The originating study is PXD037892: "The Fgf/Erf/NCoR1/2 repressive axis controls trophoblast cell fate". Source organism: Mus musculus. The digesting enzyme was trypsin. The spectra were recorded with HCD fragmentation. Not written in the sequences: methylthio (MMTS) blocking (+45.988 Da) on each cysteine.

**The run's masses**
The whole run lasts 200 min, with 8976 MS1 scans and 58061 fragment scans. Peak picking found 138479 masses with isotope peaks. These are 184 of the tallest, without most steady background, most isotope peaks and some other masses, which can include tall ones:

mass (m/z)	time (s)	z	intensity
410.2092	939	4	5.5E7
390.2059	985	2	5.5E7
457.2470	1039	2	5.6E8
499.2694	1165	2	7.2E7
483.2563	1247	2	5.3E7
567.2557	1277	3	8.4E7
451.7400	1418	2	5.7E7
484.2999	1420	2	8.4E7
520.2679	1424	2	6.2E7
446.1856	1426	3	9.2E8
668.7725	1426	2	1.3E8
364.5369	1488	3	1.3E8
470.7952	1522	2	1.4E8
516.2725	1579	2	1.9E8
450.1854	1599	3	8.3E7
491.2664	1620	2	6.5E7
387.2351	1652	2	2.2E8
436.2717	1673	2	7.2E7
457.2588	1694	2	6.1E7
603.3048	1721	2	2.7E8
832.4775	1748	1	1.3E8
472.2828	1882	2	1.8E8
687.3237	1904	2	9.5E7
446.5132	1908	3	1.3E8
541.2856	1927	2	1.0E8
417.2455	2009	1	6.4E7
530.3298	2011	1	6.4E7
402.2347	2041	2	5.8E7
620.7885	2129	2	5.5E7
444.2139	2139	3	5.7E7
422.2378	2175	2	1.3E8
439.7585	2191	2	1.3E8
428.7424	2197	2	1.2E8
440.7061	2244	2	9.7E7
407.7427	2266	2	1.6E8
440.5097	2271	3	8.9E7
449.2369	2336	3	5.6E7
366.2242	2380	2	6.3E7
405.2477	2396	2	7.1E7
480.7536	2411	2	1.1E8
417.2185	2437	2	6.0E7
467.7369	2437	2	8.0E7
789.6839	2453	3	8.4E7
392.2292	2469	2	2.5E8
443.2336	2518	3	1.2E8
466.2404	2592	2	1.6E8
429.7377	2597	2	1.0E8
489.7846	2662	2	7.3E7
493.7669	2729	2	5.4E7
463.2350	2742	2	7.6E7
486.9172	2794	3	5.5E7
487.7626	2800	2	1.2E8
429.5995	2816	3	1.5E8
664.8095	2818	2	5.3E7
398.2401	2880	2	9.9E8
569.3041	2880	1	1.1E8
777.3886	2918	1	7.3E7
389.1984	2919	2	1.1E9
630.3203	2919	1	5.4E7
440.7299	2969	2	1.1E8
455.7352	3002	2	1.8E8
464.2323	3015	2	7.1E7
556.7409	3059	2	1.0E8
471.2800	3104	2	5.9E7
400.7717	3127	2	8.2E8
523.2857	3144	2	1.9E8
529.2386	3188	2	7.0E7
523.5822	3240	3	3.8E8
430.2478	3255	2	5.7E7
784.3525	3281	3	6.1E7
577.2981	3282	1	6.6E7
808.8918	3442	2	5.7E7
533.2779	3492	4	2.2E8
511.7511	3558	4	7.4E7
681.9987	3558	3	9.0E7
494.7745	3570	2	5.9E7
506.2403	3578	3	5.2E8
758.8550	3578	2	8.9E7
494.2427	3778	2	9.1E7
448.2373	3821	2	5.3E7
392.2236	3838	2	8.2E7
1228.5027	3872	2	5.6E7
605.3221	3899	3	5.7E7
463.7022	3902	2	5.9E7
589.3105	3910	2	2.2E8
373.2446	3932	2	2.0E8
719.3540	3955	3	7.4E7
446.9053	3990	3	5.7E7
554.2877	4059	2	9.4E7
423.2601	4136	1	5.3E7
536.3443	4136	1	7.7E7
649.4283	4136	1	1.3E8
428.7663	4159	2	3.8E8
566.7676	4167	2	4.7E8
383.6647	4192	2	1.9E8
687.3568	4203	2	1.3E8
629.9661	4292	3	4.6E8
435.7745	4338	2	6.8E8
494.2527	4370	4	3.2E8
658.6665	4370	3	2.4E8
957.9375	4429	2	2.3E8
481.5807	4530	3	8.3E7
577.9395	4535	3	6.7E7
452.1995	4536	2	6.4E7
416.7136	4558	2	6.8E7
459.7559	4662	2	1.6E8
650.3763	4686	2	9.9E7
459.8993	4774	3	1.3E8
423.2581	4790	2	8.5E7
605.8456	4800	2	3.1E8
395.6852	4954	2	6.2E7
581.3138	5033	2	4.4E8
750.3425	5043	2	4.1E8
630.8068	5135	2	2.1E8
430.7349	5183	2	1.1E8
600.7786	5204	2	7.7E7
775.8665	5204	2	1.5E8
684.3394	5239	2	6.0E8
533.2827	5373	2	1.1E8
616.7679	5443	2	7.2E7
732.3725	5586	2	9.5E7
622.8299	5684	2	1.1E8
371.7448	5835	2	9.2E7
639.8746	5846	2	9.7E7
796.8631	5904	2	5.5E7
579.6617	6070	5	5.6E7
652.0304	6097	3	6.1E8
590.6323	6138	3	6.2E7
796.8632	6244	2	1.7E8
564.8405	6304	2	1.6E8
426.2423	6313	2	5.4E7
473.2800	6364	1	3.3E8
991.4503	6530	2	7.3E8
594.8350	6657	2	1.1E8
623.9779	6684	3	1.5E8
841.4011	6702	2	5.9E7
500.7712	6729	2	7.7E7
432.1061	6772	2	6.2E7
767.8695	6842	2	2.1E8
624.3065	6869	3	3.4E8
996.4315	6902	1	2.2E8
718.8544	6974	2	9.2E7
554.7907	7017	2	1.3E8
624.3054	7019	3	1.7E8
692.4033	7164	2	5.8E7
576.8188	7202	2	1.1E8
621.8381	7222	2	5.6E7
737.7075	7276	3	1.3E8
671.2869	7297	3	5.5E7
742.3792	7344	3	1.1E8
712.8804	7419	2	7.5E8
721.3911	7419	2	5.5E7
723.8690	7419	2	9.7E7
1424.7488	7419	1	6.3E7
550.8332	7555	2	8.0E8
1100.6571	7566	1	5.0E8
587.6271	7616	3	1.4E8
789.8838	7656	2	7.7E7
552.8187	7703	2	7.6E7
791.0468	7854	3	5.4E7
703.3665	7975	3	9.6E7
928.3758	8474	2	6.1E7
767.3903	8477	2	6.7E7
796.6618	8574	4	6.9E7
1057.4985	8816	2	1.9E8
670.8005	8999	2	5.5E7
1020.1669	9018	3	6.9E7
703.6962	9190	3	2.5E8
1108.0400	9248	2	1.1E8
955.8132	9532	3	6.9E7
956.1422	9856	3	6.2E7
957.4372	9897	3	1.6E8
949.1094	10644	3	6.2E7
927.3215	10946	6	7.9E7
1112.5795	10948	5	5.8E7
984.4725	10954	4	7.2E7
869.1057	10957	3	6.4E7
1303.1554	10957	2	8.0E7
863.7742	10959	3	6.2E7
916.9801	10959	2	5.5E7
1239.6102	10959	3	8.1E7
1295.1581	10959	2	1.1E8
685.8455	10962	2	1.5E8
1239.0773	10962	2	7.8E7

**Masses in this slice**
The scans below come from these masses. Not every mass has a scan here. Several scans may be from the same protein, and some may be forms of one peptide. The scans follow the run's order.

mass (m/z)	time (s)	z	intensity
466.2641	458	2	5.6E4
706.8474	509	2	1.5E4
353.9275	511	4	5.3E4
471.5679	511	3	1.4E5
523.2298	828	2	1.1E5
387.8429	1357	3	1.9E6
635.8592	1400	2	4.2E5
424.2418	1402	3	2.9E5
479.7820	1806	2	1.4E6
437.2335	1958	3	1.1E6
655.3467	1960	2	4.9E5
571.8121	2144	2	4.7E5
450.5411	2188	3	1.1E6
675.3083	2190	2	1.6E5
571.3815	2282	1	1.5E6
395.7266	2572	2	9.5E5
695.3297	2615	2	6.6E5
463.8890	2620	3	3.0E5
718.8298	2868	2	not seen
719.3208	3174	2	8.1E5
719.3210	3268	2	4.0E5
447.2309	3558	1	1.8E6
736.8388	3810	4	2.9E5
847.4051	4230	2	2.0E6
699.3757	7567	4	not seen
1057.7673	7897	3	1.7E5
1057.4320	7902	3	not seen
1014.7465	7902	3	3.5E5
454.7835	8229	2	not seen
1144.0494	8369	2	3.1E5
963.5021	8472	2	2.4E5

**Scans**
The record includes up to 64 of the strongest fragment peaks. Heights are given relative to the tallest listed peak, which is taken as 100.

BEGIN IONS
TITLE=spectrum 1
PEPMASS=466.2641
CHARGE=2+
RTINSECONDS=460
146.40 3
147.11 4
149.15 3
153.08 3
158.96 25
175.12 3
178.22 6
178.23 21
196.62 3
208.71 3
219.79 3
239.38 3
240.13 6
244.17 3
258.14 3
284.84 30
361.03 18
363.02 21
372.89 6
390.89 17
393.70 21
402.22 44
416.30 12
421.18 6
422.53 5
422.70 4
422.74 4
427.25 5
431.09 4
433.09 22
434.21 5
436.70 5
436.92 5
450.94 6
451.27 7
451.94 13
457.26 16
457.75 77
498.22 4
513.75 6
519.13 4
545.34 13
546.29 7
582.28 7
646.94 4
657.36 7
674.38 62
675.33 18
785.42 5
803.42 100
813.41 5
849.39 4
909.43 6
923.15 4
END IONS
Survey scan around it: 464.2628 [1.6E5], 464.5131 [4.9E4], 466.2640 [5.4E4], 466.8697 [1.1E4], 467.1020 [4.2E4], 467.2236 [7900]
Candidate: KEEELRK
Probability correct: 0.95
Assigned peaks: 147.11 y1 +K, 416.30 y3 +LR, 545.34 y4 +E, 674.38 y5 +E, 803.42 y6 +E, 402.22 y6 2+, 258.14 b2 +KE, 785.42 b6, 657.36 y5-NH3, 393.70 y6-NH3 2+, 240.13 b2-H2O, 498.22 b4-H2O, 457.26 parent-H2O 2+, 457.75 parent-NH3 2+

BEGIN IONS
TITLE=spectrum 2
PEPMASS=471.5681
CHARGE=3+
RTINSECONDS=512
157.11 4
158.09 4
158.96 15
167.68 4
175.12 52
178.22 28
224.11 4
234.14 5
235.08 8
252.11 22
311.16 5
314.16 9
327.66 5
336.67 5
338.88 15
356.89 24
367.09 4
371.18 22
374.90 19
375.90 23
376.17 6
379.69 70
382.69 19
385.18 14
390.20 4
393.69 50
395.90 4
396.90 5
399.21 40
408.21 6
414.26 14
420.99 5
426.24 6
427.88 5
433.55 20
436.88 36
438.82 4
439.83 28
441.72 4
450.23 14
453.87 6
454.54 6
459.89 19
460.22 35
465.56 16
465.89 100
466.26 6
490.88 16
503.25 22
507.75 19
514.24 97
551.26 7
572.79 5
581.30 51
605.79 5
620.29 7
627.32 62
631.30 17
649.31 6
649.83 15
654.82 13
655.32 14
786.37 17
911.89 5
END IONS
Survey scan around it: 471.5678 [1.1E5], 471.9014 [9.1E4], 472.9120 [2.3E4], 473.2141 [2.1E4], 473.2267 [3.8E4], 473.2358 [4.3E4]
Candidate: NHRPGSHLDSHR
Probability correct: 0.99
Assigned peaks: 175.12 y1 +R, 399.21 y3 +SH, 514.24 y4 +D, 627.32 y5 +L, 314.16 y5 2+, 382.69 y6 2+ +H, 503.25 y9 2+ +PGS, 581.30 y10 2+ +R, 649.83 y11 2+ +H, 433.55 y11 3+, 252.11 b2 +NH, 408.21 b3 +R, 649.31 b6 +PGS, 786.37 b7 +H, 393.69 b7 2+, 450.23 b8 2+ +L, 507.75 b9 2+ +D, 551.26 b10 2+ +S, 157.11 y1-H2O, 158.09 y1-NH3, 572.79 y10-NH3 2+, 235.08 b2-NH3, 390.20 b3-H2O, 631.30 b6-H2O, 385.18 b7-NH3 2+, 441.72 b8-NH3 2+, 224.11 a2, 465.56 parent-H2O 3+, 465.89 parent-NH3 3+

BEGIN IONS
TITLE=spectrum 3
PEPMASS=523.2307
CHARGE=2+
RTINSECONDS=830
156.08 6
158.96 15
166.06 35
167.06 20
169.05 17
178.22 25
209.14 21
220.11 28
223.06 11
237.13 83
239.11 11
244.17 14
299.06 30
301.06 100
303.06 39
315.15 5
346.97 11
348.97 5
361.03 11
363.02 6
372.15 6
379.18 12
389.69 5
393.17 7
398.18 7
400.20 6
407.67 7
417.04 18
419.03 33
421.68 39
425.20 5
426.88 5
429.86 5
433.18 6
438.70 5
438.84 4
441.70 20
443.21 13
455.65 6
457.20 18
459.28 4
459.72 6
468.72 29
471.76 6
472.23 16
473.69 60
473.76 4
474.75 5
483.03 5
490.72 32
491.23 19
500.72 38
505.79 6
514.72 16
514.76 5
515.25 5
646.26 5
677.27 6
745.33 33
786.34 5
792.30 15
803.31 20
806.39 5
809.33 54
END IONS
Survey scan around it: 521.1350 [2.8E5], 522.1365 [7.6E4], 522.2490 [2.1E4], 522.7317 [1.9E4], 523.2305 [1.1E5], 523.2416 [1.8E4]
Candidate: VHYM[+15.9949]THGAN
Probability correct: 0.99
Assigned peaks: 398.18 y4, 646.26 y6 +M[+15.9949]T, 809.33 y7 +Y, 473.69 y8 2+ +H, 237.13 b2 +VH, 400.20 b3 +Y, 393.17 b6 2+ +M[+15.9949]TH, 421.68 b7 2+ +G, 457.20 b8 2+ +A, 745.33 y7-CH4SO, 792.30 y7-NH3, 441.70 y8-CH4SO 2+, 209.14 a2, 491.23 parent-CH4SO 2+, 514.72 parent-NH3 2+

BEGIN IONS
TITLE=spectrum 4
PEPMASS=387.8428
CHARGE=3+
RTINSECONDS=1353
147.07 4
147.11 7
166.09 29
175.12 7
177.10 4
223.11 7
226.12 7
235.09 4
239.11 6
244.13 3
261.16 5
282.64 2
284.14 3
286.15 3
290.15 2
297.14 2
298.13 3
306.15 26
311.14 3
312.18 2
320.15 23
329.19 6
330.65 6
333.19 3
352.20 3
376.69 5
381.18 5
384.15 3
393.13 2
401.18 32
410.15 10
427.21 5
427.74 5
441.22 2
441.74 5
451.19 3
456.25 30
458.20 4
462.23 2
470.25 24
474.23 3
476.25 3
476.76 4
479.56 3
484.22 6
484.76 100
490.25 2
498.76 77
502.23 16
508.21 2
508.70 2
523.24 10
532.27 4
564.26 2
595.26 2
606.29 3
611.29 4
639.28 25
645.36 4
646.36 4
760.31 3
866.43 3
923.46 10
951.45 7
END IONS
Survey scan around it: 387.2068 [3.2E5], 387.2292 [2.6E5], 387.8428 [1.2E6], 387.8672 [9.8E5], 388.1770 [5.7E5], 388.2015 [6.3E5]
Candidate: REDTHICNK
Probability correct: 0.99
Assigned peaks: 147.11 y1 +K, 261.16 y2 +N, 410.15 y3 +C, 523.24 y4 +I, 330.65 y5 2+ +H, 381.18 y6 2+ +T, 286.15 b2 +RE, 401.18 b3 +D, 502.23 b4 +T, 639.28 b5 +H, 320.15 b5 2+, 376.69 b6 2+ +I, 451.19 b7 2+ +C, 508.21 b8 2+ +N, 244.13 y2-NH3, 393.13 y3-NH3, 384.15 b3-NH3, 484.22 b4-H2O, 311.14 b5-H2O 2+, 474.23 a4, 611.29 a5, 352.20 internal THI

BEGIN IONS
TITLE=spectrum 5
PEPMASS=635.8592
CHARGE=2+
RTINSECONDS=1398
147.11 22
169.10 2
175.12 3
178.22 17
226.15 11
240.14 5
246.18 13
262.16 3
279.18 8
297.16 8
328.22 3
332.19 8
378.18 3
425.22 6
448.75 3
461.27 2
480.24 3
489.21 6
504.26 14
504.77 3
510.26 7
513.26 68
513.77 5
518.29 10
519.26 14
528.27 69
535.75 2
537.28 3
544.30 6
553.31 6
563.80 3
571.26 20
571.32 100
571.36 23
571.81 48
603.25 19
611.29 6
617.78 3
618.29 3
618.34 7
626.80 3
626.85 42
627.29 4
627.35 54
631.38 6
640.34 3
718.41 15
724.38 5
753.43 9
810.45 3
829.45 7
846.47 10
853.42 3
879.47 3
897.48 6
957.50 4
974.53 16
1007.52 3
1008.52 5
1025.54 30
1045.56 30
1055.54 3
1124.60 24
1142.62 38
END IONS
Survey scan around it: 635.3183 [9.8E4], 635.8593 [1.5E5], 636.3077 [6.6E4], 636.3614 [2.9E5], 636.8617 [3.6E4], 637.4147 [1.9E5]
Candidate: KPAQQSLGSQVK
Probability correct: 0.99
Assigned peaks: 147.11 y1 +K, 246.18 y2 +V, 461.27 y4 +SQ, 518.29 y5 +G, 631.38 y6 +L, 718.41 y7 +S, 846.47 y8 +Q, 974.53 y9 +Q, 1045.56 y10 +A, 1142.62 y11 +P, 571.81 y11 2+, 226.15 b2 +KP, 553.31 b5 +AQQ, 640.34 b6 +S, 753.43 b7 +L, 810.45 b8 +G, 897.48 b9 +S, 1025.54 b10 +Q, 1124.60 b11 +V, 829.45 y8-NH3, 957.50 y9-NH3, 279.18 b3-H2O, 879.47 b9-H2O, 1007.52 b10-H2O, 626.85 parent-H2O 2+, 627.35 parent-NH3 2+, 169.10 internal PA, 297.16 internal PAQ, 425.22 internal PAQQ

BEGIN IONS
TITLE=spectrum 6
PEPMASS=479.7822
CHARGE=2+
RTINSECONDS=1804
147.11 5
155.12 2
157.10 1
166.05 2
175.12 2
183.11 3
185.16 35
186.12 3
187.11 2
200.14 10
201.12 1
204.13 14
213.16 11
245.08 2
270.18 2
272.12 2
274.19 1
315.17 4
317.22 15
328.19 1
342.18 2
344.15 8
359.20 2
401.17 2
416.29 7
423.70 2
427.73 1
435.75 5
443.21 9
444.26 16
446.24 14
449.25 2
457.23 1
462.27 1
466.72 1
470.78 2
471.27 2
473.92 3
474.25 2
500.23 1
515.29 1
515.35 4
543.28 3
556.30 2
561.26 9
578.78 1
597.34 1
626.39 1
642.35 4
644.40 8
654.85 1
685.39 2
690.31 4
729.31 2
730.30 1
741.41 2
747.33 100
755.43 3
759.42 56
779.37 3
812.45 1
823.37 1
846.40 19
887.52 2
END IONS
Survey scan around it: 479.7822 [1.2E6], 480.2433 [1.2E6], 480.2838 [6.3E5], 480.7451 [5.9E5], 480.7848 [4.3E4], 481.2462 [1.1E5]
Candidate: AKDEVVLGK
Probability correct: 0.99
Assigned peaks: 147.11 y1 +K, 204.13 y2 +G, 317.22 y3 +L, 416.29 y4 +V, 515.35 y5 +V, 644.40 y6 +E, 759.42 y7 +D, 887.52 y8 +K, 444.26 y8 2+, 200.14 b2 +AK, 315.17 b3 +D, 543.28 b5 +EV, 642.35 b6 +V, 755.43 b7 +L, 812.45 b8 +G, 186.12 y2-H2O, 187.11 y2-NH3, 626.39 y6-H2O, 741.41 y7-H2O, 435.75 y8-NH3 2+, 183.11 b2-NH3, 470.78 parent-H2O 2+, 471.27 parent-NH3 2+, 328.19 internal EVV, 344.15 internal DEV, 443.21 internal DEVV
Probably co-isolated: IVGEDSPSR/2 at m/z 480.24, with 175.12 y1, 213.16 b2, 270.18 b3, 359.20 y3, 446.24 y4, 561.26 y5, 690.31 y6, 747.33 y7, 846.40 y8

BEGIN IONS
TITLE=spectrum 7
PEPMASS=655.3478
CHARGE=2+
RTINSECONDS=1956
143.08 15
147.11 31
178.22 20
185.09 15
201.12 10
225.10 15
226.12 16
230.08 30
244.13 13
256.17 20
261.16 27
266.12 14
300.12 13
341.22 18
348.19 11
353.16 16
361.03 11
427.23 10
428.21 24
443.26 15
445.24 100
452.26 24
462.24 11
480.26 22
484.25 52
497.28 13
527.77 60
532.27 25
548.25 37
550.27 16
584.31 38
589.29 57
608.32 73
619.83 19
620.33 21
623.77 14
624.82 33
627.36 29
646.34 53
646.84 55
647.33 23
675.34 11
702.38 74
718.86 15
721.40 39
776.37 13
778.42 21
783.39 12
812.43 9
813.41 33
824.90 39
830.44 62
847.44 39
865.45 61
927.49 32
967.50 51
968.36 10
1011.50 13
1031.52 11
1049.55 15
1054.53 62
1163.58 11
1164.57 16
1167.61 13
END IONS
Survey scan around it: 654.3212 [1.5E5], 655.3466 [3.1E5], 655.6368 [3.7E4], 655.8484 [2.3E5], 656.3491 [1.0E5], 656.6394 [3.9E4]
Candidate: AALSHQLGSPSNK
Probability correct: 0.99
Assigned peaks: 147.11 y1 +K, 261.16 y2 +N, 348.19 y3 +S, 445.24 y4 +P, 532.27 y5 +S, 589.29 y6 +G, 702.38 y7 +L, 830.44 y8 +Q, 967.50 y9 +H, 484.25 y9 2+, 1054.53 y10 +S, 527.77 y10 2+, 1167.61 y11 +L, 584.31 y11 2+, 619.83 y12 2+ +A, 143.08 b2 +AA, 256.17 b3 +L, 480.26 b5 +SH, 608.32 b6 +Q, 721.40 b7 +L, 778.42 b8 +G, 865.45 b9 +S, 1163.58 b12 +PSN, 244.13 y2-NH3, 427.23 y4-H2O, 428.21 y4-NH3, 812.43 y8-H2O, 813.41 y8-NH3, 462.24 b5-H2O, 847.44 b9-H2O, 1031.52 b11-H2O, 452.26 a5, 646.34 parent-H2O 2+, 646.84 parent-NH3 2+, 185.09 internal SP, 201.12 internal LS, 225.10 internal SH, 266.12 internal HQ, 353.16 internal SHQ, 620.33 y12 2+ 13C

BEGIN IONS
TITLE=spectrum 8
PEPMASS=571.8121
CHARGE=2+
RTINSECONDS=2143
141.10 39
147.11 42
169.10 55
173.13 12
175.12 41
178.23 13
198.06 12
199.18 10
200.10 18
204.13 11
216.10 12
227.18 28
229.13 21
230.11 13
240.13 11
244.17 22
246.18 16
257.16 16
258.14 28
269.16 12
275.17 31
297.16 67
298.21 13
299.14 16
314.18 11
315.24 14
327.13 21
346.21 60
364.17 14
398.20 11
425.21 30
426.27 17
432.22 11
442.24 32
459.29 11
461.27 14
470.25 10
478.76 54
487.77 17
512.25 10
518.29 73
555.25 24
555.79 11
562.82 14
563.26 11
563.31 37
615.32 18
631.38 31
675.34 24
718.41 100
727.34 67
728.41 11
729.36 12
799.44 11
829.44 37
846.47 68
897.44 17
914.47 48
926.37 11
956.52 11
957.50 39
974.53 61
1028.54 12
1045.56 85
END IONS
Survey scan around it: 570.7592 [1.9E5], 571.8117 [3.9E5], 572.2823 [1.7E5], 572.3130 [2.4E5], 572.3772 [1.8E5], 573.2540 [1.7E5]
Compared with scan 5, the neutral mass is about 128.09 Da lighter. Shared peaks include that scan's y2, y4, y5, y6, y7, y8, y9 and y10. Moved by the same mass: scan 5's b5 to 425.21 (b4 here), b6 to 512.25 (b5 here), b10 to 897.44 (b9 here).
Candidate: PAQQSLGSQVK
Probability correct: 0.99
Assigned peaks: 147.11 y1 +K, 246.18 y2 +V, 461.27 y4 +SQ, 518.29 y5 +G, 631.38 y6 +L, 718.41 y7 +S, 846.47 y8 +Q, 974.53 y9 +Q, 487.77 y9 2+, 1045.56 y10 +A, 169.10 b2 +PA, 297.16 b3 +Q, 425.21 b4 +Q, 512.25 b5 +S, 897.44 b9, 829.44 y8-NH3, 956.52 y9-H2O, 957.50 y9-NH3, 478.76 y9-H2O 2+, 1028.54 y10-NH3, 141.10 a2, 269.16 a3, 200.10 internal AQ, 216.10 internal QS, 240.13 internal SLG-H2O, 258.14 internal SLG

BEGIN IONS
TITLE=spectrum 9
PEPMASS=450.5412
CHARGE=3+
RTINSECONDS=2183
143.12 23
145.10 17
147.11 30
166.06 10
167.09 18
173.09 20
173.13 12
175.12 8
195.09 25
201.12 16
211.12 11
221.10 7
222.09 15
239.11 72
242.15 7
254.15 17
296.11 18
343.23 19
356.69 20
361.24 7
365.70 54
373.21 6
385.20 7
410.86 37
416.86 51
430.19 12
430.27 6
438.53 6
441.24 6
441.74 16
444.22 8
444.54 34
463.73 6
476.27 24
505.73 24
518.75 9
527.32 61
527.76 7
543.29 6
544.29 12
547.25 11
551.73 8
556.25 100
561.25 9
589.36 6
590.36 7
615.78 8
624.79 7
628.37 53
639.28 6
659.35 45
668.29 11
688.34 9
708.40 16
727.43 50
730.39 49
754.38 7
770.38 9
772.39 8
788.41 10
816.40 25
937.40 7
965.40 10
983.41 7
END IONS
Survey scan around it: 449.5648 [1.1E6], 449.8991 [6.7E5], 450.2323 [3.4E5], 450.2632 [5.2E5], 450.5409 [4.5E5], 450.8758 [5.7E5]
Candidate: THTGERPFQCK
Probability correct: 0.99
Assigned peaks: 147.11 y1 +K, 296.11 y2 +C, 668.29 y5 +PFQ, 505.73 y8 2+ +GER, 556.25 y9 2+ +T, 624.79 y10 2+ +H, 416.86 y10 3+, 239.11 b2 +TH, 463.73 b8 2+, 527.76 b9 2+ +Q, 547.25 y9-H2O 2+, 615.78 y10-H2O 2+, 221.10 b2-H2O, 518.75 b9-H2O 2+, 211.12 a2, 444.54 parent-H2O 3+, 444.22 internal TGER

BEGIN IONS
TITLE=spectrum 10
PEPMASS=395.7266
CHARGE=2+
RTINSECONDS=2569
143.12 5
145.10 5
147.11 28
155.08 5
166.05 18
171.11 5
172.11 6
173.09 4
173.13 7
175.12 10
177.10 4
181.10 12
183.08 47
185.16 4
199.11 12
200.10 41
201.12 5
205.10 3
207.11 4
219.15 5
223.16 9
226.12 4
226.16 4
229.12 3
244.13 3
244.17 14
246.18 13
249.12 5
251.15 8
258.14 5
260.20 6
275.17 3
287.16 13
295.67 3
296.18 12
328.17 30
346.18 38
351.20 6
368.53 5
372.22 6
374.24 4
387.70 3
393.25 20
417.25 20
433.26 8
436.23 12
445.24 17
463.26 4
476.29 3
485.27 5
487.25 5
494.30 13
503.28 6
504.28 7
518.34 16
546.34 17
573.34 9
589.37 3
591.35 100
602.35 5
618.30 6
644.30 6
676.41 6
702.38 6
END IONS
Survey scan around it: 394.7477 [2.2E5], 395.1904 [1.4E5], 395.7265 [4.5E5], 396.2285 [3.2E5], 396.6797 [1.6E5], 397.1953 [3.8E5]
Candidate: AQPTFVK
Probability correct: 0.95
Assigned peaks: 147.11 y1 +K, 246.18 y2 +V, 393.25 y3 +F, 494.30 y4 +T, 591.35 y5 +P, 296.18 y5 2+, 200.10 b2 +AQ, 476.29 y4-H2O, 573.34 y5-H2O, 702.38 y6-NH3, 351.20 y6-H2O 2+, 183.08 b2-NH3, 172.11 a2, 171.11 internal PT-CO, 181.10 internal PT-H2O, 199.11 internal PT, 226.12 internal QP, 249.12 internal TF, 328.17 internal PTF-H2O, 346.18 internal PTF, 445.24 internal PTFV

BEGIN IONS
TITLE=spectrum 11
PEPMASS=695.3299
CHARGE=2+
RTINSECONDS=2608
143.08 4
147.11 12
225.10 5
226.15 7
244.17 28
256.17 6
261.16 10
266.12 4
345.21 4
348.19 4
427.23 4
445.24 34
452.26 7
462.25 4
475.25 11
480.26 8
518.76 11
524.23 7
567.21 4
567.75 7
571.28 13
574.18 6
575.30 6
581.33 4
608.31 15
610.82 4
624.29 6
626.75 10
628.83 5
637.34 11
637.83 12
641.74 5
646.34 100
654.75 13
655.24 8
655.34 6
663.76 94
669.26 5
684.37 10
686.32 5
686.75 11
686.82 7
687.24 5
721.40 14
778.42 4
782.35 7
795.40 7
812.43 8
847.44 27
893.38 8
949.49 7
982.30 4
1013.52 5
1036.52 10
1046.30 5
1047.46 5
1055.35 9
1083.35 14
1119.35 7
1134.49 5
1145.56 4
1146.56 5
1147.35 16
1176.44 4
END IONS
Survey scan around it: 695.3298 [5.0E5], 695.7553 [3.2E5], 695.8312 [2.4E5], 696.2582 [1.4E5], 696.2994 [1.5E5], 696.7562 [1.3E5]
Against scan 7, this peptide measures about 79.96 Da heavier. Shared peaks include scan 7's b5, b6, b7, b8, y1, y2, y3 and y4. Shifted by that mass, divided by the ion's charge: scan 7's y6 to 669.26, y7 to 782.35, y9 to 1047.46, y9 2+ to 524.23, y10 to 1134.49.
Candidate: AALSHQLGS[+79.9663]PSNK
Probability correct: 0.99
Assigned peaks: 147.11 y1 +K, 261.16 y2 +N, 348.19 y3 +S, 445.24 y4 +P, 669.26 y6 +GS[+79.9663], 782.35 y7 +L, 1047.46 y9 +HQ, 524.23 y9 2+, 1134.49 y10 +S, 567.75 y10 2+, 624.29 y11 2+ +L, 143.08 b2 +AA, 256.17 b3 +L, 480.26 b5 +SH, 608.31 b6 +Q, 721.40 b7 +L, 778.42 b8 +G, 427.23 y4-H2O, 571.28 y6-H3PO4, 684.37 y7-H3PO4, 812.43 y8-H3PO4, 893.38 y8-NH3, 949.49 y9-H3PO4, 475.25 y9-H3PO4 2+, 1036.52 y10-H3PO4, 518.76 y10-H3PO4 2+, 575.30 y11-H3PO4 2+, 610.82 y12-H3PO4 2+, 462.25 b5-H2O, 847.44 b9-H3PO4, 1145.56 b12-H3PO4, 452.26 a5, 646.34 parent-H3PO4 2+, 686.32 parent-H2O 2+, 686.82 parent-NH3 2+, 225.10 internal SH, 266.12 internal HQ, 1146.56 b12-H3PO4 13C

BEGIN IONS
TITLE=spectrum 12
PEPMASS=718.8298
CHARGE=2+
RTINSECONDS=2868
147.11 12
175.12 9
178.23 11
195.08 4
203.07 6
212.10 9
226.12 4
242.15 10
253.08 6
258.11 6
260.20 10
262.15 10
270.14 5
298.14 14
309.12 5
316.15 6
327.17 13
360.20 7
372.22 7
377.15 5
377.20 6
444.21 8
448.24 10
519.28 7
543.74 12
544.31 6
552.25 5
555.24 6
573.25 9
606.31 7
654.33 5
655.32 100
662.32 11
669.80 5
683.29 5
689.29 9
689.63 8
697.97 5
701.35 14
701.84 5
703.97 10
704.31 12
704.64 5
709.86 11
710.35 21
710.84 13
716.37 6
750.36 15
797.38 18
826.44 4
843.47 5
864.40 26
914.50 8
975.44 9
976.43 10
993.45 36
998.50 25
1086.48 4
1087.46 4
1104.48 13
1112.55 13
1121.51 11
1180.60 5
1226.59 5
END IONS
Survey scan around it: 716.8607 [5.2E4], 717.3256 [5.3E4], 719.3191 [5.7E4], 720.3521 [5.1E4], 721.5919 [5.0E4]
Candidate: DSLQENGSSSGDLK
Probability correct: 0.99
Assigned peaks: 147.11 y1 +K, 260.20 y2 +L, 519.28 y5 +SGD, 606.31 y6 +S, 750.36 y8 +GS, 864.40 y9 +N, 993.45 y10 +E, 1121.51 y11 +Q, 203.07 b2 +DS, 316.15 b3 +L, 444.21 b4 +Q, 573.25 b5 +E, 975.44 y10-H2O, 976.43 y10-NH3, 1104.48 y11-NH3, 552.25 y11-H2O 2+, 298.14 b3-H2O, 555.24 b5-H2O

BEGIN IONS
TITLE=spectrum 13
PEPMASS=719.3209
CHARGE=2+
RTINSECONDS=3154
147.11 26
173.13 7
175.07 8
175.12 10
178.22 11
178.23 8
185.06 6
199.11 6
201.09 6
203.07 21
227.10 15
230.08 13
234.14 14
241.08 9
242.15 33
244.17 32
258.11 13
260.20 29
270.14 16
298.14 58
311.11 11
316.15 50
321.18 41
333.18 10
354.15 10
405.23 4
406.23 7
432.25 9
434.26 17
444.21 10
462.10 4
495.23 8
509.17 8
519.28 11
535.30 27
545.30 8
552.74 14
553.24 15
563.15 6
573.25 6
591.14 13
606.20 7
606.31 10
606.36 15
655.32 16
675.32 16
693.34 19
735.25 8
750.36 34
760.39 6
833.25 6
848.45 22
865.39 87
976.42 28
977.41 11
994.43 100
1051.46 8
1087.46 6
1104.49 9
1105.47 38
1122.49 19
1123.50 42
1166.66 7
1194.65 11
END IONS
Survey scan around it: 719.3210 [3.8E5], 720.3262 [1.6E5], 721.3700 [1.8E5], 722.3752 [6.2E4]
Compared with scan 12, the neutral mass is about 0.98 Da heavier. The peaks in common include scan 12's b3, b4, b5, y1, y2, y5, y6 and y8. Moved by the same mass: that scan's y9 to 865.39, y10 to 994.43, y11 to 1122.49.
Candidate: DSLQEN[+0.9840]GSSSGDLK
Probability correct: 0.99
Assigned peaks: 147.11 y1 +K, 260.20 y2 +L, 432.25 y4 +GD, 519.28 y5 +S, 606.31 y6 +S, 693.34 y7 +S, 750.36 y8 +G, 865.39 y9 +N[+0.9840], 994.43 y10 +E, 1122.49 y11 +Q, 203.07 b2 +DS, 316.15 b3 +L, 444.21 b4 +Q, 573.25 b5 +E, 976.42 y10-H2O, 977.41 y10-NH3, 1104.49 y11-H2O, 1105.47 y11-NH3, 552.74 y11-H2O 2+, 185.06 b2-H2O, 298.14 b3-H2O, 175.07 a2, 242.15 internal LQ, 258.11 internal QE, 553.24 y11-H2O 2+ 13C

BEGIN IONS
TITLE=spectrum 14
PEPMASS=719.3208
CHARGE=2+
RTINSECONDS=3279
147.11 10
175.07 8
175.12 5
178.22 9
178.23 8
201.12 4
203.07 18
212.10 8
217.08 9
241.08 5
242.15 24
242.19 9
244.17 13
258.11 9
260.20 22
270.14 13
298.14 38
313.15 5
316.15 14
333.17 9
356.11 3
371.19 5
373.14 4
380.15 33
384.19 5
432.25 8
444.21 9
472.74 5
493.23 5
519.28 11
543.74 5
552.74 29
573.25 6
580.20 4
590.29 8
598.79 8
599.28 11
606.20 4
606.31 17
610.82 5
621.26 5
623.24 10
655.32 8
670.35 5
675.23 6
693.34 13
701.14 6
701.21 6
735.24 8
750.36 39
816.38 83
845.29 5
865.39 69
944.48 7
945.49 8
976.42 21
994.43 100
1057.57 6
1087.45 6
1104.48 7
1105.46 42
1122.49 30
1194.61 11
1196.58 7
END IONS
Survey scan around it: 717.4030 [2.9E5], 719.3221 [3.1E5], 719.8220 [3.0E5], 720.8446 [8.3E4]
Same precursor as scan 13, but 2 min later. The peaks in common include scan 13's y4, y5, y6, y7, y8, y9, y10 and y11.
Candidate: DSLQEN[+0.9840]GSSSGDLK
Probability correct: 0.99
Assigned peaks: 147.11 y1 +K, 260.20 y2 +L, 432.25 y4 +GD, 519.28 y5 +S, 606.31 y6 +S, 693.34 y7 +S, 750.36 y8 +G, 865.39 y9 +N[+0.9840], 994.43 y10 +E, 1122.49 y11 +Q, 203.07 b2 +DS, 316.15 b3 +L, 444.21 b4 +Q, 573.25 b5 +E, 242.19 y2-H2O, 976.42 y10-H2O, 1104.48 y11-H2O, 1105.46 y11-NH3, 552.74 y11-H2O 2+, 298.14 b3-H2O, 175.07 a2, 201.12 internal SL, 242.15 internal LQ, 258.11 internal QE, 371.19 internal LQE, 373.14 internal QEN[+0.9840]

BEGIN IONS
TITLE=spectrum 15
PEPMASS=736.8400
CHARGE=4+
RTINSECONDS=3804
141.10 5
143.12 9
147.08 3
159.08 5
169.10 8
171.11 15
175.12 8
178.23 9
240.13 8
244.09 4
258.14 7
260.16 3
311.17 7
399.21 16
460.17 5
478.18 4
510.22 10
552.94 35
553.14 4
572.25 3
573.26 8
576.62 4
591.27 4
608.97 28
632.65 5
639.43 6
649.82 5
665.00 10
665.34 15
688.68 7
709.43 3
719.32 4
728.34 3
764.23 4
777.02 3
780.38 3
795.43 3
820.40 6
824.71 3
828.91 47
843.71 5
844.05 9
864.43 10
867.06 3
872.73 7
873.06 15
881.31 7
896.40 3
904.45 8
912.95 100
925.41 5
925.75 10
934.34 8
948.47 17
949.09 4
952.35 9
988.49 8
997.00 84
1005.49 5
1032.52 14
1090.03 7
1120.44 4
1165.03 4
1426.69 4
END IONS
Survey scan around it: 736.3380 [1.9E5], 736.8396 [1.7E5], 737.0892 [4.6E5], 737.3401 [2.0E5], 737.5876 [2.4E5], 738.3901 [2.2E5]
Against scan 2, this peptide measures about 1531.65 Da heavier. Recurring here: scan 2's y1, y3 and y11 2+.
Candidate: VASASGGSCDAPAPAPFNHRPGSHLDSHR
Probability correct: 0.99
Assigned peaks: 175.12 y1 +R, 399.21 y3 +SH, 1005.49 y9, 649.82 y11 2+ +HR, 780.38 y13 2+ +FN, 828.91 y14 2+ +P, 552.94 y14 3+, 864.43 y15 2+ +A, 576.62 y15 3+, 912.95 y16 2+ +P, 608.97 y16 3+, 948.47 y17 2+ +A, 632.65 y17 3+, 997.00 y18 2+ +P, 665.00 y18 3+, 1032.52 y19 2+ +A, 688.68 y19 3+, 1090.03 y20 2+ +D, 824.71 y23 3+ +GSC, 843.71 y24 3+ +G, 872.73 y25 3+ +S, 896.40 y26 3+ +A, 925.41 y27 3+ +S, 949.09 y28 3+ +A, 171.11 b2 +VA, 258.14 b3 +S, 881.31 b10, 952.35 b11 +A, 1120.44 b13 +PA, 820.40 y14-NH3 2+, 904.45 y16-NH3 2+, 988.49 y18-NH3 2+, 240.13 b3-H2O, 311.17 b4-H2O, 934.34 b11-H2O, 143.12 a2, 141.10 internal AP-CO, 159.08 internal AS, 169.10 internal AP, 665.34 y18 3+ 13C, 844.05 y24 3+ 13C, 873.06 y25 3+ 13C, 925.75 y27 3+ 13C

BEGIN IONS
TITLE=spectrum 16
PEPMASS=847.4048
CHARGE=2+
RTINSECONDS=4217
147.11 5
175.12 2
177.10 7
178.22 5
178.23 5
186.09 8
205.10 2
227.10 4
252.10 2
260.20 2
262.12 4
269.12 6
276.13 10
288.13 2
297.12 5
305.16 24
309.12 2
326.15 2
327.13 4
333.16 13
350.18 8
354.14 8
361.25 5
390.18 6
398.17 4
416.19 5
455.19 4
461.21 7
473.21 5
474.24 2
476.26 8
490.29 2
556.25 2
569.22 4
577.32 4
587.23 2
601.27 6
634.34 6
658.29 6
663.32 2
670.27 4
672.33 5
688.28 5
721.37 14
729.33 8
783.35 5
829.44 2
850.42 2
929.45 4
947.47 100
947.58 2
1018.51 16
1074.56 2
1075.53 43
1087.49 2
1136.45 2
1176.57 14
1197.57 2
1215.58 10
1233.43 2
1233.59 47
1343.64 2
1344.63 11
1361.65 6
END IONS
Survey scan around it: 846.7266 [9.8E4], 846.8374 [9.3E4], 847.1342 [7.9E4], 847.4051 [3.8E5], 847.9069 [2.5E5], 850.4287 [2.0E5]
Candidate: AGGFQGTGAPESGSETLK
Probability correct: 0.99
Assigned peaks: 147.11 y1 +K, 260.20 y2 +L, 361.25 y3 +T, 490.29 y4 +E, 577.32 y5 +S, 634.34 y6 +G, 721.37 y7 +S, 850.42 y8 +E, 947.47 y9 +P, 474.24 y9 2+, 1018.51 y10 +A, 1075.53 y11 +G, 1176.57 y12 +T, 1233.59 y13 +G, 1361.65 y14 +Q, 186.09 b3 +AGG, 333.16 b4 +F, 461.21 b5 +Q, 929.45 y9-H2O, 1215.58 y13-H2O, 1343.64 y14-H2O, 1344.63 y14-NH3, 672.33 y14-H2O 2+, 601.27 b7-H2O, 658.29 b8-H2O, 729.33 b9-H2O, 305.16 a4, 177.10 internal GF-CO, 205.10 internal GF, 227.10 internal PE, 262.12 internal GGF, 276.13 internal FQ, 390.18 internal GGFQ, 587.23 internal PESGSE

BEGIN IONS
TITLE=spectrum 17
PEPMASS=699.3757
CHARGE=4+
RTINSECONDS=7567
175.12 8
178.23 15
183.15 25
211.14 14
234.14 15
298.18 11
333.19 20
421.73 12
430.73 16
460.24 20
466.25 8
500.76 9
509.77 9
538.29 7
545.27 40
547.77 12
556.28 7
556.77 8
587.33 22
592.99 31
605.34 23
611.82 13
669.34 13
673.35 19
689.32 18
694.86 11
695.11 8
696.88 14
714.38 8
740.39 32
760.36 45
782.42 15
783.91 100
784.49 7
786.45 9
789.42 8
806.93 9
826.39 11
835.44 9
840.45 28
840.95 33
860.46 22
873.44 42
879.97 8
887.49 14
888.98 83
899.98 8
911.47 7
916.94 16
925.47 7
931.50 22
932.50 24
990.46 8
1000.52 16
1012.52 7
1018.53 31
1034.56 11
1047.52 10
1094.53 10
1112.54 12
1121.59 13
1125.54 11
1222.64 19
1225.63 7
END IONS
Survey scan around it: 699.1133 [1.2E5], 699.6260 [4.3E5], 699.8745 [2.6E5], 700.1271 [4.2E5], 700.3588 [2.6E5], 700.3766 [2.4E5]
Candidate: LPHASVPSAASPLSSGLTSFTLKPDGTR
Probability correct: 0.99
Assigned peaks: 175.12 y1 +R, 333.19 y3 +GT, 545.27 y5 +PD, 786.45 y7 +LK, 887.49 y8 +T, 1034.56 y9 +F, 1121.59 y10 +S, 1222.64 y11 +T, 611.82 y11 2+, 696.88 y13 2+ +GL, 740.39 y14 2+ +S, 783.91 y15 2+ +S, 840.45 y16 2+ +L, 888.98 y17 2+ +P, 592.99 y17 3+, 932.50 y18 2+ +S, 211.14 b2 +LP, 605.34 b6, 789.42 b8 +PS, 860.46 b9 +A, 430.73 b9 2+, 931.50 b10 +A, 466.25 b10 2+, 1018.53 b11 +S, 509.77 b11 2+, 879.97 y17-H2O 2+, 587.33 b6-H2O, 421.73 b9-H2O 2+, 1000.52 b11-H2O, 500.76 b11-H2O 2+, 183.15 a2, 695.11 parent-NH3 4+, 298.18 internal SPL, 840.95 y16 2+ 13C
Probably co-isolated: KPLQEDDVAEIQHAEEFLIKPESK/4 at m/z 699.11, with 234.14 y2, 460.24 y4, 826.39 b7, 925.47 b8, 1125.54 b10

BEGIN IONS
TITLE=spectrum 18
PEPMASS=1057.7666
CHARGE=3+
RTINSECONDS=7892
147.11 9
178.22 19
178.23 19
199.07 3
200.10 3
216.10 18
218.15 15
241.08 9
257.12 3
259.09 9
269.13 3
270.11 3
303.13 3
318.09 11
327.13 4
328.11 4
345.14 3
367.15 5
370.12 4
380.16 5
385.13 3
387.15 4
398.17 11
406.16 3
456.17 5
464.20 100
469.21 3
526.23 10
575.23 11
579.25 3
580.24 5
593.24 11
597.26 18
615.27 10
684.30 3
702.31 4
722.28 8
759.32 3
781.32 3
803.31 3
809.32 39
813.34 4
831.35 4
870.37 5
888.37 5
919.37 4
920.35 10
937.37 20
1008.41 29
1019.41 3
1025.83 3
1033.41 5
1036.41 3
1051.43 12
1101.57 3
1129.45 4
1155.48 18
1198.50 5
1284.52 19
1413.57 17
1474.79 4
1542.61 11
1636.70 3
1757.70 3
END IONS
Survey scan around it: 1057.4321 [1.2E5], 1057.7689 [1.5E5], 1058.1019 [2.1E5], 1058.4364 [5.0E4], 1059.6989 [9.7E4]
Candidate: EGTQQASEGYFSQSQEEEFAQSEEPCAK at M+1
Probability correct: 0.99
Assigned peaks: 147.11 y1 +K, 218.15 y2 +A, 367.15 y3 +C, 464.20 y4 +P, 593.24 y5 +E, 722.28 y6 +E, 809.32 y7 +S, 937.37 y8 +Q, 1008.41 y9 +A, 1155.48 y10 +F, 1284.52 y11 +E, 1542.61 y13 +EE, 615.27 b6, 702.31 b7 +S, 831.35 b8 +E, 888.37 b9 +G, 1051.43 b10 +Y, 1198.50 b11 +F, 1413.57 b13 +SQ, 1757.70 b16 +SQE, 575.23 y5-H2O, 919.37 y8-H2O, 920.35 y8-NH3, 270.11 b3-H2O, 398.17 b4-H2O, 526.23 b5-H2O, 597.26 b6-H2O, 684.30 b7-H2O, 813.34 b8-H2O, 870.37 b9-H2O, 1033.41 b10-H2O, 200.10 internal QA, 216.10 internal SQ, 241.08 internal EE-H2O, 257.12 internal QQ, 259.09 internal EE, 303.13 internal SQS, 318.09 internal PCA, 327.13 internal SQE-H2O, 345.14 internal SQE, 387.15 internal QEE, 406.16 internal EEF

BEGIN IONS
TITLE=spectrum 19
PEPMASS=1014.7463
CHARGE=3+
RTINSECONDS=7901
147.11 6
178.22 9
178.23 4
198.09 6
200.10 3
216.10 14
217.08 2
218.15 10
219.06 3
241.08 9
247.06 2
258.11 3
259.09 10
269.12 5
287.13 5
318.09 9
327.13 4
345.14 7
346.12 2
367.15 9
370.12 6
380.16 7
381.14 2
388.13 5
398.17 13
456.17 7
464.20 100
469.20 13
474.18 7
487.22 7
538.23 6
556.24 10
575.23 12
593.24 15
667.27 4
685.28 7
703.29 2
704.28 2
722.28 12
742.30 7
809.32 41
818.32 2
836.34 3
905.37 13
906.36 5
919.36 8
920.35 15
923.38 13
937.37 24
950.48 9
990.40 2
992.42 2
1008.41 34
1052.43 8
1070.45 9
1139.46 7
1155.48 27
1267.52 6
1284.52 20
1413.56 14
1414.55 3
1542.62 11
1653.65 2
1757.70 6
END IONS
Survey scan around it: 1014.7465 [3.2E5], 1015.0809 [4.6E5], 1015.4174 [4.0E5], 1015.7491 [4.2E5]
Candidate: EGTQASEGYFSQSQEEEFAQSEEPCAK
Probability correct: 0.99
Assigned peaks: 147.11 y1 +K, 218.15 y2 +A, 367.15 y3 +C, 464.20 y4 +P, 593.24 y5 +E, 722.28 y6 +E, 809.32 y7 +S, 937.37 y8 +Q, 1008.41 y9 +A, 1155.48 y10 +F, 1284.52 y11 +E, 1413.56 y12 +E, 1542.62 y13 +E, 1757.70 y15 +SQ, 487.22 b5, 703.29 b7 +SE, 923.38 b9 +GY, 1070.45 b10 +F, 575.23 y5-H2O, 704.28 y6-H2O, 919.36 y8-H2O, 920.35 y8-NH3, 990.40 y9-H2O, 1653.65 y14-NH3, 398.17 b4-H2O, 469.20 b5-H2O, 556.24 b6-H2O, 685.28 b7-H2O, 742.30 b8-H2O, 905.37 b9-H2O, 1052.43 b10-H2O, 1139.46 b11-H2O, 1267.52 b12-H2O, 198.09 internal SQ-H2O, 200.10 internal QA, 216.10 internal SQ, 217.08 internal SE, 219.06 internal PC-CO, 241.08 internal EE-H2O, 247.06 internal PC, 258.11 internal QE, 259.09 internal EE, 269.12 internal GTQ-H2O, 287.13 internal GTQ, 318.09 internal PCA, 327.13 internal SQE-H2O, 345.14 internal SQE, 346.12 internal SEE, 370.12 internal EEE-H2O, 388.13 internal EEE, 474.18 internal SQEE

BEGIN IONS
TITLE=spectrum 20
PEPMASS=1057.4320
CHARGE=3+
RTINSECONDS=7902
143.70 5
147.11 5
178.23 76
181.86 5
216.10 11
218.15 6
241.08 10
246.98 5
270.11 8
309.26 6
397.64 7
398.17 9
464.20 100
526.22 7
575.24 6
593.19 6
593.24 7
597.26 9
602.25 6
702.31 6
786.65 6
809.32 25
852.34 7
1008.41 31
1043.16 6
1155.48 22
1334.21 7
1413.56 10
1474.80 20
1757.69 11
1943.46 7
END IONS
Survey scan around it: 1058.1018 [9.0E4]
Candidate: EGTQQASEGYFSQSQEEEFAQSEEPCAK
Probability correct: 0.90
Assigned peaks: 147.11 y1 +K, 218.15 y2 +A, 464.20 y4 +PC, 593.24 y5 +E, 809.32 y7 +SE, 1008.41 y9 +AQ, 1155.48 y10 +F, 1413.56 y12 +EE, 1757.69 y15 +SQE, 702.31 b7, 575.24 y5-H2O, 270.11 b3-H2O, 398.17 b4-H2O, 526.22 b5-H2O, 597.26 b6-H2O, 216.10 internal SQ

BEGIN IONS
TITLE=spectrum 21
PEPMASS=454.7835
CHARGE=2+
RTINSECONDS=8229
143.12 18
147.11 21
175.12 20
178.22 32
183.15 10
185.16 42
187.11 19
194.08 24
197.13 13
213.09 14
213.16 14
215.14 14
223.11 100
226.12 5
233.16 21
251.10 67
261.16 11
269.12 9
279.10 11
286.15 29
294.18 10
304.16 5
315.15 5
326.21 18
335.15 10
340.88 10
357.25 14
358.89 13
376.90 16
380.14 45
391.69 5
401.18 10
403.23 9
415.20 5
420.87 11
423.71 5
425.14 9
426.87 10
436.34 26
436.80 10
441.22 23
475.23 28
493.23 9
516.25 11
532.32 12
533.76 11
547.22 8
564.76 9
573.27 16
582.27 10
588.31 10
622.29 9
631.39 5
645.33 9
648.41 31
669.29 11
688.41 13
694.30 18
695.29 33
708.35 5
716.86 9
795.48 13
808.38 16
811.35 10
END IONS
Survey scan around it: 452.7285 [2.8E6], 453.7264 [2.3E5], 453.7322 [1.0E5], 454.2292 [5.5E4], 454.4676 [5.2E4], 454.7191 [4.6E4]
Candidate: IFALAFVK
Probability correct: 0.40
Assigned peaks: 147.11 y1 +K, 648.41 y6, 795.48 y7 +F, 261.16 b2 +IF, 631.39 y6-NH3, 233.16 a2

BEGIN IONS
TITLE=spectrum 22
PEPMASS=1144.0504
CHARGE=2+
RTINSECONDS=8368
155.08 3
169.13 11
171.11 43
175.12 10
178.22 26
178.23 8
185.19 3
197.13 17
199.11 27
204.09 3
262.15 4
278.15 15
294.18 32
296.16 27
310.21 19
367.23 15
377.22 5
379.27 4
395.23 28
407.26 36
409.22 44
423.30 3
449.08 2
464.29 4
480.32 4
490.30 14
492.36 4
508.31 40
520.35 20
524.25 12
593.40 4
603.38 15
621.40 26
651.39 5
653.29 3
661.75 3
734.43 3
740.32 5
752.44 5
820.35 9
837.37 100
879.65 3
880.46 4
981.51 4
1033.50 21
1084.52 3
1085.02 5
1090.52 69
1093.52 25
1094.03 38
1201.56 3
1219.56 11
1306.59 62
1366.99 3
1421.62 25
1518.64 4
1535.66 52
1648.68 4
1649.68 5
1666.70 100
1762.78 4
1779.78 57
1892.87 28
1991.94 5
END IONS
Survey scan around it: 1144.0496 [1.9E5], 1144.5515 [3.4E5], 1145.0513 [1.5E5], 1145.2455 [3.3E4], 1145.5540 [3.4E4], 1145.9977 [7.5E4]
Candidate: TPPVLIMNDSEGPVPSEDFSR
Probability correct: 0.99
Assigned peaks: 175.12 y1 +R, 262.15 y2 +S, 409.22 y3 +F, 524.25 y4 +D, 653.29 y5 +E, 740.32 y6 +S, 837.37 y7 +P, 1033.50 y9 +PV, 1090.52 y10 +G, 1219.56 y11 +E, 1306.59 y12 +S, 1421.62 y13 +D, 1535.66 y14 +N, 1666.70 y15 +M, 1779.78 y16 +I, 1892.87 y17 +L, 1991.94 y18 +V, 1093.52 y20 2+ +PP, 199.11 b2 +TP, 296.16 b3 +P, 395.23 b4 +V, 508.31 b5 +L, 621.40 b6 +I, 752.44 b7 +M, 981.51 b9 +ND, 820.35 y7-NH3, 1201.56 y11-H2O, 1518.64 y14-NH3, 1648.68 y15-H2O, 1649.68 y15-NH3, 1084.52 y20-H2O 2+, 1085.02 y20-NH3 2+, 278.15 b3-H2O, 377.22 b4-H2O, 490.30 b5-H2O, 603.38 b6-H2O, 734.43 b7-H2O, 171.11 a2, 367.23 a4, 480.32 a5, 593.40 a6, 155.08 internal GP, 169.13 internal PV-CO, 197.13 internal PV, 294.18 internal PPV, 310.21 internal PVL, 407.26 internal PPVL, 423.30 internal PVLI, 520.35 internal PPVLI, 651.39 internal PPVLIM, 1094.03 y20 2+ 13C

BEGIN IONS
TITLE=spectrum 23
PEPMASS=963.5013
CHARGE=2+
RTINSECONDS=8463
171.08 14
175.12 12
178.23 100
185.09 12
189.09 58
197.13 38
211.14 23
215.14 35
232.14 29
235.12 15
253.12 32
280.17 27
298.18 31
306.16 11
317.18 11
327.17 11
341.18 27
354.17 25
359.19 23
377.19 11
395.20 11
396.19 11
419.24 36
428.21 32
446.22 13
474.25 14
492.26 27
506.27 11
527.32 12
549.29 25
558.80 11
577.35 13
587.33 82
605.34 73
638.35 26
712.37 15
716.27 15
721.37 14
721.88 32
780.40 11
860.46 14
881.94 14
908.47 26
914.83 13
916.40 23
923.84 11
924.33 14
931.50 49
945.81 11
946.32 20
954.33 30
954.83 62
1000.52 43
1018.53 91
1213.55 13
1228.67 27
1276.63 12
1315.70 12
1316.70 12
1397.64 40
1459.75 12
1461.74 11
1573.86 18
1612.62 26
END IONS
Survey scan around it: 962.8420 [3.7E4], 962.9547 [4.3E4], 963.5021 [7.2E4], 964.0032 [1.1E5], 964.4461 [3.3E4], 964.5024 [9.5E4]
Relative to scan 17, this peptide measures about 868.49 Da lighter. Recurring here: that scan's b2, b6, b9, b10 and b11. Shifted by that mass: that scan's y11 to 354.17 (y3 here).
Candidate: LPHASVPSAASPLSSGLTSF
Probability correct: 0.99
Assigned peaks: 253.12 y2 +SF, 354.17 y3 +T, 908.47 y9, 211.14 b2 +LP, 419.24 b4 +HA, 506.27 b5 +S, 605.34 b6 +V, 860.46 b9 +PSA, 931.50 b10 +A, 1018.53 b11 +S, 1228.67 b13 +PL, 1315.70 b14 +S, 1459.75 b16 +SG, 587.33 b6-H2O, 1000.52 b11-H2O, 549.29 b12-H2O 2+, 721.37 b16-H2O 2+, 577.35 a6, 280.17 internal SPL-H2O, 298.18 internal SPL, 306.16 internal PHA, 327.17 internal PSAA, 359.19 internal SGLT, 395.20 internal HASV, 492.26 internal PHASV

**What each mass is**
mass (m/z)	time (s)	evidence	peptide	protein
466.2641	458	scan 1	KEEELRK	Dbn1 (or a close relative)
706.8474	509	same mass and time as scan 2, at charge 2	NHRPGSHLDSHR	a variant or close relative of Dbn1
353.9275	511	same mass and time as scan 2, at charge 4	NHRPGSHLDSHR	a variant or close relative of Dbn1
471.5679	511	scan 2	NHRPGSHLDSHR	a variant or close relative of Dbn1
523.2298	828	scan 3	VHYM[+15.9949]THGAN	Sall4
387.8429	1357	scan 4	REDTHICNK	Sall4
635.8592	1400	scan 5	KPAQQSLGSQVK	Cdx2
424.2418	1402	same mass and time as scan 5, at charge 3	KPAQQSLGSQVK	Cdx2
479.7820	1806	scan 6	AKDEVVLGK	Sall4
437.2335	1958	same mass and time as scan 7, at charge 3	AALSHQLGSPSNK	Sall4
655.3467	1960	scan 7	AALSHQLGSPSNK	Sall4
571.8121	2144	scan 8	PAQQSLGSQVK	Cdx2
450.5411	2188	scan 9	THTGERPFQCK	Sall4
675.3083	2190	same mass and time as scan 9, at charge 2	THTGERPFQCK	Sall4
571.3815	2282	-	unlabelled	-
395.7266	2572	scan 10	AQPTFVK	Sall4
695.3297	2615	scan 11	AALSHQLGS[+79.9663]PSNK	Sall4
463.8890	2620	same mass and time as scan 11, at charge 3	AALSHQLGS[+79.9663]PSNK	Sall4
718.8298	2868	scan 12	DSLQENGSSSGDLK	Sall4
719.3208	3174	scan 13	DSLQEN[+0.9840]GSSSGDLK	Sall4
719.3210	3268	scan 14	DSLQEN[+0.9840]GSSSGDLK	Sall4
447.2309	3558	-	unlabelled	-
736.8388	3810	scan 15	VASASGGSCDAPAPAPFNHRPGSHLDSHR	a variant or close relative of Dbn1
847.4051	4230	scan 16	AGGFQGTGAPESGSETLK	Sall4
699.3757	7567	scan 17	LPHASVPSAASPLSSGLTSFTLKPDGTR	Sall4
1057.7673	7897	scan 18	EGTQQASEGYFSQSQEEEFAQSEEPCAK at M+1	a variant or close relative of Dbn1
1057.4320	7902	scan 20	EGTQQASEGYFSQSQEEEFAQSEEPCAK	a variant or close relative of Dbn1
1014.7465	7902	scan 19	EGTQASEGYFSQSQEEEFAQSEEPCAK	Dbn1
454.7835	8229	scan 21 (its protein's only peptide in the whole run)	IFALAFVK (only a guess)	Dock1, if the peptide is right (rests on one peptide)
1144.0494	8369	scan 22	TPPVLIMNDSEGPVPSEDFSR	Sall4
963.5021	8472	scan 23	LPHASVPSAASPLSSGLTSF	Sall4

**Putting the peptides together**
- Scans 1, 2, 15, 18, 19 and 20: 5 peptides of Drebrin (Dbn1, Q9QXS6) or of its close relatives.
- Scans 3, 4, 6, 7, 9, 10, 11, 12, 13, 14, 16, 17, 22 and 23: 11 peptides of Sal-like protein 4 (Sall4, Q8BX22). These scans cover residues 64-72, 93-140, 295-322, 378-386, 540-557, 594-604, 840-846 and 925-933 of its 1067 residues.
- Scans 5 and 8: 2 peptides of Homeobox protein CDX-2 (Cdx2, P43241). These scans cover residues 170-181 of its 311 residues.